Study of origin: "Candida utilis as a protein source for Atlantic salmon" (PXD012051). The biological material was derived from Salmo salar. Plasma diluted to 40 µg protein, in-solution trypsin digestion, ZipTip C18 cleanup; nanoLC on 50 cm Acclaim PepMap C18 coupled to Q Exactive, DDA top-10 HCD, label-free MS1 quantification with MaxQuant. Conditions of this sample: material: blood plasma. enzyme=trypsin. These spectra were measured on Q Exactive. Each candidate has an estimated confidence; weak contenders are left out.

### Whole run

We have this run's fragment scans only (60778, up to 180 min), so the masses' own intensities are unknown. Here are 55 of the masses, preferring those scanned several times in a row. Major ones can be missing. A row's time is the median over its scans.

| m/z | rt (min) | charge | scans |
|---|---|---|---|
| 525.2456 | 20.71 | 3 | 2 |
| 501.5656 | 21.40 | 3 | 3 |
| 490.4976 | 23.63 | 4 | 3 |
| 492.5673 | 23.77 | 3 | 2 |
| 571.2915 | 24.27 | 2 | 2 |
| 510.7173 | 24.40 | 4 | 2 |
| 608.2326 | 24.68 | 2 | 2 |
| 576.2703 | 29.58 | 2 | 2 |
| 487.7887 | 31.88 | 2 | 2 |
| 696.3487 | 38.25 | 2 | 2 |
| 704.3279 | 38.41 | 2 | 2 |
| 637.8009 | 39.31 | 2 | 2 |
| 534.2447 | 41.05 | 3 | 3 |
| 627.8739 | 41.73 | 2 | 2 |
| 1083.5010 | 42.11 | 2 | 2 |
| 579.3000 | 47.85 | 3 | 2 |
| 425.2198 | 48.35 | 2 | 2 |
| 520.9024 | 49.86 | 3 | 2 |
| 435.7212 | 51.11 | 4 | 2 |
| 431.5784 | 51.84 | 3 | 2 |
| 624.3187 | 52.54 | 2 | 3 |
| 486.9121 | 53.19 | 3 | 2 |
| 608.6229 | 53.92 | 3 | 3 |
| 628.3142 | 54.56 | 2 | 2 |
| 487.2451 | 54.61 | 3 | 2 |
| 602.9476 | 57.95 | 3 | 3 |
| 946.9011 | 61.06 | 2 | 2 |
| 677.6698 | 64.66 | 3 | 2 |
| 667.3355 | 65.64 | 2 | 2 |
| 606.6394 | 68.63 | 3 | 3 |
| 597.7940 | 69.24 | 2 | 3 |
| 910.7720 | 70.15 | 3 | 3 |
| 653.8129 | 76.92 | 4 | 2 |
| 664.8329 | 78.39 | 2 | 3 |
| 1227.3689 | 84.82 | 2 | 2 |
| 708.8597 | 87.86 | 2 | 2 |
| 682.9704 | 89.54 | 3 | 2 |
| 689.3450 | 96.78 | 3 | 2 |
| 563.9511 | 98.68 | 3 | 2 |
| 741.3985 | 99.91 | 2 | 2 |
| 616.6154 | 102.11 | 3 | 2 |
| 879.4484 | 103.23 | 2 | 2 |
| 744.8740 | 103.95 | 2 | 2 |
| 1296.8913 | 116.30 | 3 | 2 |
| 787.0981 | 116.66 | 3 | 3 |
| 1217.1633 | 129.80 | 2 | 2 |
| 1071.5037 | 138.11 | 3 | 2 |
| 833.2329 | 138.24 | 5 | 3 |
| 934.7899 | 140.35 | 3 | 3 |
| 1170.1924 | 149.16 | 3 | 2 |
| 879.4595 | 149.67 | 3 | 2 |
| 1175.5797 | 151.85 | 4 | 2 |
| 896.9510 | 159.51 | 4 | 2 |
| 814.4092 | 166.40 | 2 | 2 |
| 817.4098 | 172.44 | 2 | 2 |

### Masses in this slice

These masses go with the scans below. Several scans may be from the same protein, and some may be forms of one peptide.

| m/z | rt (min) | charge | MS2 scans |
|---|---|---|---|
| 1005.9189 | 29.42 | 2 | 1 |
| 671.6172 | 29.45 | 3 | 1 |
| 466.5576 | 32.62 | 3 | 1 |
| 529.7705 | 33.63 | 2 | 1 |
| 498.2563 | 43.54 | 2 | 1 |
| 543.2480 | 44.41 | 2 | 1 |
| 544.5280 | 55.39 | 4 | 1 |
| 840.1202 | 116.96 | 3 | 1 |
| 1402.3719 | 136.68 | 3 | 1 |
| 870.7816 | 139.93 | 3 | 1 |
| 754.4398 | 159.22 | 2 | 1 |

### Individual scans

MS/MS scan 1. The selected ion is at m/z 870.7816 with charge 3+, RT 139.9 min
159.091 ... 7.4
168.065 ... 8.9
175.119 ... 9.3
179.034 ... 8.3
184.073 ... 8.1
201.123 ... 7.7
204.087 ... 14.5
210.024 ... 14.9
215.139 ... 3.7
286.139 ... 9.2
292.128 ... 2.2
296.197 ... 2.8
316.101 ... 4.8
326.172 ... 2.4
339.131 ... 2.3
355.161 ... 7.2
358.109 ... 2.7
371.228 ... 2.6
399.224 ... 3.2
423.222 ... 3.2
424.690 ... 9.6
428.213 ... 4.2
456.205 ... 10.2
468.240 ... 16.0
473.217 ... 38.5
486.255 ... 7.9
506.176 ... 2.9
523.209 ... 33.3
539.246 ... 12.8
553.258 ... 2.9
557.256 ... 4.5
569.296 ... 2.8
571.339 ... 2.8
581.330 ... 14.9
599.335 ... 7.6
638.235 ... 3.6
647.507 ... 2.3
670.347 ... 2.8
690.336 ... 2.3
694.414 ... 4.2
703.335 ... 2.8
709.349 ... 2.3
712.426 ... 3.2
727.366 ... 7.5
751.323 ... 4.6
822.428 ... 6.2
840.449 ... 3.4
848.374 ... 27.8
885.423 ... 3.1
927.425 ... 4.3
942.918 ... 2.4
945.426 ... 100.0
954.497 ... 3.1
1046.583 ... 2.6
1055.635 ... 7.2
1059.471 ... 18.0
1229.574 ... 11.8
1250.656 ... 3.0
Interpreted peaks: 175.119 is y1 +R | 523.209 is y4 +GC[Carbamidomethyl]M | 638.235 is y5 +D | 751.323 is y6 +L | 848.374 is y7 +P | 424.690 is y7^2 | 945.426 is y8 +P | 473.217 is y8^2 | 1059.471 is y9 +N | 1229.574 is y11 +GL | 201.123 is b2 +IS | 371.228 is b4 +IG | 486.255 is b5 +D | 599.335 is b6 +L | 712.426 is b7 +L | 927.425 is y8-H2O | 296.197 is b3-H2O | 468.240 is b5-H2O | 581.330 is b6-H2O | 694.414 is b7-H2O | 1250.656 is b13-H2O | 215.139 is int TL | 286.139 is int IGD | 326.172 is int LPD | 399.224 is int IGDL | 423.222 is int PPLD | 456.205 is int PDSGV | 557.256 is int PDSGVT
First choice: ISIGDLLPDSGVTLGLNPPLDGC[Carbamidomethyl]MR
Certainty: 99%
Protein: Vitamin K-dependent protein S isoform X1 (LOC106612582, A0A1S3SYC9)

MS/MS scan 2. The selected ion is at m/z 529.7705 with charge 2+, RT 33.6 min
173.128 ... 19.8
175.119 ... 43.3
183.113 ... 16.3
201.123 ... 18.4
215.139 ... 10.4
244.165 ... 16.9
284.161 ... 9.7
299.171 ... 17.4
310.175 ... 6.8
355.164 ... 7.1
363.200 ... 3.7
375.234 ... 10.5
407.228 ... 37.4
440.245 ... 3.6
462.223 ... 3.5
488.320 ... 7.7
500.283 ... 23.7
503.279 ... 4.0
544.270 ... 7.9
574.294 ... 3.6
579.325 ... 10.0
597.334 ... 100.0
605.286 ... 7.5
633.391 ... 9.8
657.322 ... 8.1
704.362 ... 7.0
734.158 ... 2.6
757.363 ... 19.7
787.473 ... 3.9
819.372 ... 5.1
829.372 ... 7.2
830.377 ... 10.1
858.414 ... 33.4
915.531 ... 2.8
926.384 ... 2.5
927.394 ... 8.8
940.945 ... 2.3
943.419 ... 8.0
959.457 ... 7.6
Interpreted peaks: 175.119 is y1 +R | 500.283 is y4 +PLD | 597.334 is y5 +P | 299.171 is y5^2 | 757.363 is y6 +C[Carbamidomethyl] | 858.414 is y7 +T | 959.457 is y8 +T | 201.123 is b2 +VT | 579.325 is y5-H2O | 183.113 is b2-H2O | 284.161 is b3-H2O | 173.128 is a2
First choice: VTTC[Carbamidomethyl]PPLDR
Certainty: 99%
Protein: von Willebrand factor (vwf, A0ABM3CDC4)

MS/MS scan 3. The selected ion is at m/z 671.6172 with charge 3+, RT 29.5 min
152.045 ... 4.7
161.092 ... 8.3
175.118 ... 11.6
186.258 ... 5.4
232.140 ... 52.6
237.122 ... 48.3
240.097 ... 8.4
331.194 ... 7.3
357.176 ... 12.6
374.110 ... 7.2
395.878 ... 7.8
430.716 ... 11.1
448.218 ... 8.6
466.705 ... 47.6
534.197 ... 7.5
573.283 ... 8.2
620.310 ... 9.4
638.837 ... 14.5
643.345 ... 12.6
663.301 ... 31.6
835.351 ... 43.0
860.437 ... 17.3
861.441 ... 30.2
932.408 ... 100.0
Interpreted peaks: 175.118 is y1 +R | 232.140 is y2 +G | 448.218 is y4 +TD | 663.301 is y6 +SQ | 835.351 is y8 +GD | 932.408 is y9 +P | 466.705 is y9^2 | 161.092 is a2
First choice: TSC[Carbamidomethyl]VETDGQTPGDSQTDGR with an M+2 precursor
Certainty: 90%
Protein: von Willebrand factor (vwf, A0ABM3CDC4)

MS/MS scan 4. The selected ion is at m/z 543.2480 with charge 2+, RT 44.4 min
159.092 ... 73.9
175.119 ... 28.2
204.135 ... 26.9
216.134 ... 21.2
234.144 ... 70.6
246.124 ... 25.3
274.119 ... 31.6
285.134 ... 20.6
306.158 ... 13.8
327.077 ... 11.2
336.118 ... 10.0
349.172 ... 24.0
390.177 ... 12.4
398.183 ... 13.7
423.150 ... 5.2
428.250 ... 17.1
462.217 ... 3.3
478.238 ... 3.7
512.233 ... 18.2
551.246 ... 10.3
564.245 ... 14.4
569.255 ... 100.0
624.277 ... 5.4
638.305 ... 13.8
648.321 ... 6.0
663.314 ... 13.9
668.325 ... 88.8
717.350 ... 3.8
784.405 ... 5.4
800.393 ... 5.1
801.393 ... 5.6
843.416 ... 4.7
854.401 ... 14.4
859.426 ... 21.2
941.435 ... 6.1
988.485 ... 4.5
Interpreted peaks: 234.144 is y2 +SK | 349.172 is y3 +D | 512.233 is y4 +Y | 569.255 is y5 +G | 285.134 is y5^2 | 668.325 is y6 +V | 854.401 is y7 +W | 941.435 is y8 +S | 216.134 is y2-H2O | 551.246 is y5-H2O | 462.217 is y8-H2O^2 | 246.124 is int SW-CO | 274.119 is int SW | 336.118 is int GYD | 423.150 is int GYDS | 159.092 is W immonium
First choice: GSSWVGYDSK
Certainty: 99%
Protein: chitinase (chia.1, A0A1S3P6P2)

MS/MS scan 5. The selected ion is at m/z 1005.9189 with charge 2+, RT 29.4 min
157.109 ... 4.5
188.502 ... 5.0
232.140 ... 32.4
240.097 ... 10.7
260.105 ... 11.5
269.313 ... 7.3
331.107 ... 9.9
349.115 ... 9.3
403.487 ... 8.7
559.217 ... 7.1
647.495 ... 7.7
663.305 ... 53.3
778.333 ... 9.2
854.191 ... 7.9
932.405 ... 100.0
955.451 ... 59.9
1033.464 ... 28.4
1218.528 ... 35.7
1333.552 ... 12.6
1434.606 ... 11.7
Interpreted peaks: 232.140 is y2 +GR | 663.305 is y6 | 778.333 is y7 +D | 932.405 is y9 +PG | 1033.464 is y10 +T | 1218.528 is y12 +GQ | 1333.552 is y13 +D | 1434.606 is y14 +T | 349.115 is b3 +TSC[Carbamidomethyl] | 157.109 is y1-H2O | 331.107 is b3-H2O | 559.217 is b5-H2O | 260.105 is int C[Carbamidomethyl]V
First choice: TSC[Carbamidomethyl]VETDGQTPGDSQTDGR
Certainty: 99%
Protein: von Willebrand factor (vwf, A0ABM3CDC4)

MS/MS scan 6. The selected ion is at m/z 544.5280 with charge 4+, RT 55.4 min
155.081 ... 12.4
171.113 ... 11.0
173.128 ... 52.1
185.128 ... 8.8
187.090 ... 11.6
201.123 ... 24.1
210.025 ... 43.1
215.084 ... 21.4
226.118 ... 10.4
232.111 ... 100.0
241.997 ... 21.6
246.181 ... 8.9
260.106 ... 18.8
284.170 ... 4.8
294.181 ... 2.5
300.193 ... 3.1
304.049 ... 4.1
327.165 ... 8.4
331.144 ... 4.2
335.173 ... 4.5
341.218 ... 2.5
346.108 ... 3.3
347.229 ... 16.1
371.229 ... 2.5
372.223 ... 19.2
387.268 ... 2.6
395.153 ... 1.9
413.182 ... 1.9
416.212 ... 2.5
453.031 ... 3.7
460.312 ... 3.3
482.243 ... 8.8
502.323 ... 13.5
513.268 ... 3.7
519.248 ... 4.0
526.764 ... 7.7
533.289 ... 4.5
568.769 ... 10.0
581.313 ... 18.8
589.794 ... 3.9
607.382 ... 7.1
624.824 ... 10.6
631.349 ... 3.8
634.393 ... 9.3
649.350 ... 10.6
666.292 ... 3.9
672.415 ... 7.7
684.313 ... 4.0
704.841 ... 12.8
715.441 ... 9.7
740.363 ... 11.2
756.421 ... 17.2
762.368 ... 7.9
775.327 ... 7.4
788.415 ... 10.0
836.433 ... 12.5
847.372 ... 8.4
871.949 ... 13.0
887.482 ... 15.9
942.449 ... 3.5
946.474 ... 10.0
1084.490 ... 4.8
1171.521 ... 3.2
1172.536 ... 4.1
Interpreted peaks: 246.181 is y2 +VK | 347.229 is y3 +T | 460.312 is y4 +I | 607.382 is y5 +F | 649.350 is y11^2 | 756.421 is y13^2 +TI | 836.433 is y14^2 +C[Carbamidomethyl] | 871.949 is y15^2 +A | 260.106 is b2 +C[Carbamidomethyl]V | 331.144 is b3 +A | 232.111 is a2
First choice: C[Carbamidomethyl]VATAC[Carbamidomethyl]TIQRPDGHFITVK with an M+1 precursor
Certainty: 99%
Protein: von Willebrand factor (vwf, A0ABM3CDC4)

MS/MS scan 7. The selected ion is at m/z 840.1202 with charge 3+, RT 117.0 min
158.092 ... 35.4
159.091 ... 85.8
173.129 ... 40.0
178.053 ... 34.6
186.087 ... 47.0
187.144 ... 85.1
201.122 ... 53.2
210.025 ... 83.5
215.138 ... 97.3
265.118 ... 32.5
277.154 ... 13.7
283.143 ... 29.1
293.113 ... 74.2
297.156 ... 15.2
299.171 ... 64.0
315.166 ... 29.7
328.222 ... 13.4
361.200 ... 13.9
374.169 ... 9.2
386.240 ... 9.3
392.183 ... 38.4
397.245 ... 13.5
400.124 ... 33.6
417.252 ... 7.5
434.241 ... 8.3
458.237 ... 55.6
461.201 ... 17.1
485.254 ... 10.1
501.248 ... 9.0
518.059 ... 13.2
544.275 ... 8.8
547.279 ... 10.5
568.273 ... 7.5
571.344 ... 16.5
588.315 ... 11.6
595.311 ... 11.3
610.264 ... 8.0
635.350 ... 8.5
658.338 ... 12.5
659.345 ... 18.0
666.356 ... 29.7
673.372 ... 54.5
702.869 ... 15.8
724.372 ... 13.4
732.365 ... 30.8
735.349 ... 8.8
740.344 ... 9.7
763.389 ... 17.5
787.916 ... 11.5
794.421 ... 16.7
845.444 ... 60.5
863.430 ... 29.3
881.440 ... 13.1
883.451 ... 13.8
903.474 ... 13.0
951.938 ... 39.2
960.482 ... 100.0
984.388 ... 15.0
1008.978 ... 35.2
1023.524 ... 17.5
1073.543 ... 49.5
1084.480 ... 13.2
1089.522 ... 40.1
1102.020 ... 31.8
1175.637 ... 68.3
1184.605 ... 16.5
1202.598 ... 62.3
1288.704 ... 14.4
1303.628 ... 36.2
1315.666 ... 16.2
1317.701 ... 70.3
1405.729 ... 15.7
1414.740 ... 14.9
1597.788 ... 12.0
Interpreted peaks: 458.237 is y4 | 673.372 is y6 +SK | 903.474 is y8 +MV | 960.482 is y9 +G | 1317.701 is y12 +PFI | 659.345 is y12^2 | 702.869 is y13^2 +S | 787.916 is y15^2 +GL | 845.444 is y16^2 +N[Deamidated] | 215.138 is b2 +TL | 328.222 is b3 +L | 571.344 is b6 +SVG | 158.092 is y1-NH3 | 397.245 is b4-H2O | 187.144 is a2 | 315.166 is int VGGT
First choice: TLLSVGGTVN[Deamidated]GLSPFIGMVSKPEGR with an M+1 precursor
Certainty: 90%
Protein: chitinase (chia.1, A0A1S3P6P2)

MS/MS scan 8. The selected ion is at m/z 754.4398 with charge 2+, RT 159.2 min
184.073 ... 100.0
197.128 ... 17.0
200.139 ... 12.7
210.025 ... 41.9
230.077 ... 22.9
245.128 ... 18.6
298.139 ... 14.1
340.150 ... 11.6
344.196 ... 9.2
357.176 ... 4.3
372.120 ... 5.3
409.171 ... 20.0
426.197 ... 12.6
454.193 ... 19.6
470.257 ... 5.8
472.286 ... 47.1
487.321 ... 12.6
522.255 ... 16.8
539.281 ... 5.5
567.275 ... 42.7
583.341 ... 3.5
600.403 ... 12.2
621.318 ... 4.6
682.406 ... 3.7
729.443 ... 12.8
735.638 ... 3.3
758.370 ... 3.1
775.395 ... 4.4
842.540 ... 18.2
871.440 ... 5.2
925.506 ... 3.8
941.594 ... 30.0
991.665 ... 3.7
Interpreted peaks: 487.321 is y4 | 600.403 is y5 +L | 729.443 is y6 +E | 842.540 is y7 +L | 941.594 is y8 +V | 340.150 is b3 +[Gln->pyro-Glu]-QID | 454.193 is b4 +N | 567.275 is b5 +I | 197.128 is a2 | 426.197 is a4 | 539.281 is a5 | 357.176 is int ELN | 470.257 is int LELN
First choice: [Gln->pyro-Glu]-QIDNIVLELNLLK
Certainty: 99%
Protein: Tetranectin (TETN, B5X8P7)

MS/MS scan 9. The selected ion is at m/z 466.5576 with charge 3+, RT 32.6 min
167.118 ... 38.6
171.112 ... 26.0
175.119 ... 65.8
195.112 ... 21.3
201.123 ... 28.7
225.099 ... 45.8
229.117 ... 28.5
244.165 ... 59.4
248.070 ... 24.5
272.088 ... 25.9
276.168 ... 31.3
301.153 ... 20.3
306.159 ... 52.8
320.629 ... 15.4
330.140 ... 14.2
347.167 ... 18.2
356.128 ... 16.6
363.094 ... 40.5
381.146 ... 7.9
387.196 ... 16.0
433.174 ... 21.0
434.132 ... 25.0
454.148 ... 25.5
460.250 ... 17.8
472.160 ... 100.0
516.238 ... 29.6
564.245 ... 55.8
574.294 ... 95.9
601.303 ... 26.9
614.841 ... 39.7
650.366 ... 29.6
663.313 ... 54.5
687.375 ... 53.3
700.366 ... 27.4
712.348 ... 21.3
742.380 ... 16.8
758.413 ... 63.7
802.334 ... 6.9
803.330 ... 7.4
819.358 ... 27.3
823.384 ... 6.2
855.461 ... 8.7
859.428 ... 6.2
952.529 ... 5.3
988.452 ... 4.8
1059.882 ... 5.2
Interpreted peaks: 347.167 is y3 +RDG | 460.250 is y4 +I | 574.294 is y5 +N | 687.375 is y6 +L | 758.413 is y7 +A | 225.099 is b2 +SH | 472.160 is b4 +SC[Carbamidomethyl] | 320.629 is b6^2 +PA | 330.140 is y3-NH3 | 454.148 is b4-H2O
First choice: SHSC[Carbamidomethyl]PAALNIRDG
Certainty: 99%
Protein: Vitamin K-dependent protein S isoform X1 (LOC106612582, A0A1S3SYC9)

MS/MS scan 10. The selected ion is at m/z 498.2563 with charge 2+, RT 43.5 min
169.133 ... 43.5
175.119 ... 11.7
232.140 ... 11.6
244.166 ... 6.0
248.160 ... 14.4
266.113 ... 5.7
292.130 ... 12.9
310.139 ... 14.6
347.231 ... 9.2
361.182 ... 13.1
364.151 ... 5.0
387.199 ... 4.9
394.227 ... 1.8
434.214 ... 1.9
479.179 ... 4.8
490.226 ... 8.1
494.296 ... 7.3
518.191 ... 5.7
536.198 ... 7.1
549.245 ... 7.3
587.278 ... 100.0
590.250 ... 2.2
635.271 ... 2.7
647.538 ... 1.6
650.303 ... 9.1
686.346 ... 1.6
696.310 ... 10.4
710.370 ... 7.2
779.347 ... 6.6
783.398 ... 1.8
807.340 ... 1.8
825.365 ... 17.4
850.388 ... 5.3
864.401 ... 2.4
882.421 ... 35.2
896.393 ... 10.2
Interpreted peaks: none
First choice: unidentified

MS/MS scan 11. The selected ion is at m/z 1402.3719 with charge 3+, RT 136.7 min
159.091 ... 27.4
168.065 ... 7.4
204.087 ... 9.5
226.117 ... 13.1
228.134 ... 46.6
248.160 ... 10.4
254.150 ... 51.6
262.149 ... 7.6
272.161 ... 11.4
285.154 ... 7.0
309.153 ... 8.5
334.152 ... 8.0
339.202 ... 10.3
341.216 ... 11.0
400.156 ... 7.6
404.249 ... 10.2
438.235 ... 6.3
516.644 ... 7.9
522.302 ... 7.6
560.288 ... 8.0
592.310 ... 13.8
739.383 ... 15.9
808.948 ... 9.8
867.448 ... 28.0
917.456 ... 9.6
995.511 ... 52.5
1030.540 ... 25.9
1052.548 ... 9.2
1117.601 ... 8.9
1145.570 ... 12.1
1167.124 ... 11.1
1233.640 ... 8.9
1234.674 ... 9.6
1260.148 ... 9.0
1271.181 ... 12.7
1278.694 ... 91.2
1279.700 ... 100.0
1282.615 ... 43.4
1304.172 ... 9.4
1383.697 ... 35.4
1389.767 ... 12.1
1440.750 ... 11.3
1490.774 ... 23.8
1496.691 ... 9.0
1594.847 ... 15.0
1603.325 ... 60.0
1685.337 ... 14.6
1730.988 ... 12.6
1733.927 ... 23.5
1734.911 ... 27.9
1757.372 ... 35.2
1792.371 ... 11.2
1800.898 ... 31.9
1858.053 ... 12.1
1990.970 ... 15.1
Interpreted peaks: 248.160 is y2 +TK | 404.249 is y4 +GV | 592.310 is y6 +GM | 739.383 is y7 +F | 1389.767 is y13 | 808.948 is y15^2 +QV | 1858.053 is y17 +QL | 1167.124 is y21^2 | 1383.697 is y25^2 | 1490.774 is y27^2 +TL | 1603.325 is y29^2 +PQ | 272.161 is b3 +GTL | 560.288 is y11-NH3^2 | 254.150 is b3-H2O | 341.216 is int LQV | 159.091 is W immonium
First choice: GTLFWSGSYPQTLC[Carbamidomethyl]SGESQFLQLQVRPGQLVFGMGVTK with an M+1 precursor
Certainty: 60%
Other candidates: GTLFWSGSYPQ[Deamidated]TLC[Carbamidomethyl]SGESQFLQLQVRPGQLVFGMGVTK, probability 30%
Either deamidation, or the instrument picked a heavier isotope.
Protein: Vitamin K-dependent protein S isoform X1 (LOC106612582, A0A1S3SYC9)

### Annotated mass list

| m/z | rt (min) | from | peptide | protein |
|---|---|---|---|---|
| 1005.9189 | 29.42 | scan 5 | TSC[Carbamidomethyl]VETDGQTPGDSQTDGR | vwf |
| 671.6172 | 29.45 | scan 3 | TSC[Carbamidomethyl]VETDGQTPGDSQTDGR with an M+2 precursor | vwf |
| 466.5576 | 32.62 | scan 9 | SHSC[Carbamidomethyl]PAALNIRDG | Vitamin K-dependent protein S isoform X1 (A0A1S3SYC9) |
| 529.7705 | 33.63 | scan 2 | VTTC[Carbamidomethyl]PPLDR | vwf |
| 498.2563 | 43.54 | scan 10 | unassigned | - |
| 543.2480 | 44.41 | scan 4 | GSSWVGYDSK | chia.1 |
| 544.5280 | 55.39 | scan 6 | C[Carbamidomethyl]VATAC[Carbamidomethyl]TIQRPDGHFITVK with an M+1 precursor | vwf |
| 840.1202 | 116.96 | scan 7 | TLLSVGGTVN[Deamidated]GLSPFIGMVSKPEGR with an M+1 precursor | chia.1 |
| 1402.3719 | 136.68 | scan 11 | GTLFWSGSYPQTLC[Carbamidomethyl]SGESQFLQLQVRPGQLVFGMGVTK with an M+1 precursor (uncertain) | Vitamin K-dependent protein S isoform X1 (A0A1S3SYC9) |
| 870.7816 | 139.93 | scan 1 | ISIGDLLPDSGVTLGLNPPLDGC[Carbamidomethyl]MR | Vitamin K-dependent protein S isoform X1 (A0A1S3SYC9) |
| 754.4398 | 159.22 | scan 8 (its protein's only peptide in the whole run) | [Gln->pyro-Glu]-QIDNIVLELNLLK | TETN (rests on one peptide) |

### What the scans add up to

- Scans 1, 9 and 11: 3 peptides of Vitamin K-dependent protein S isoform X1 (LOC106612582, A0A1S3SYC9). These scans cover residues 188-212, 315-352 and 415-427 of its 428 residues.
- Scans 2, 3, 5 and 6: 3 peptides of von Willebrand factor (vwf, A0ABM3CDC4). These scans cover residues 2573-2591, 2723-2741 and 2769-2777 of its 2891 residues.
- Scans 4 and 7: 2 peptides of chitinase (chia.1, A0A1S3P6P2). These scans cover residues 93-117 and 329-338 of its 455 residues.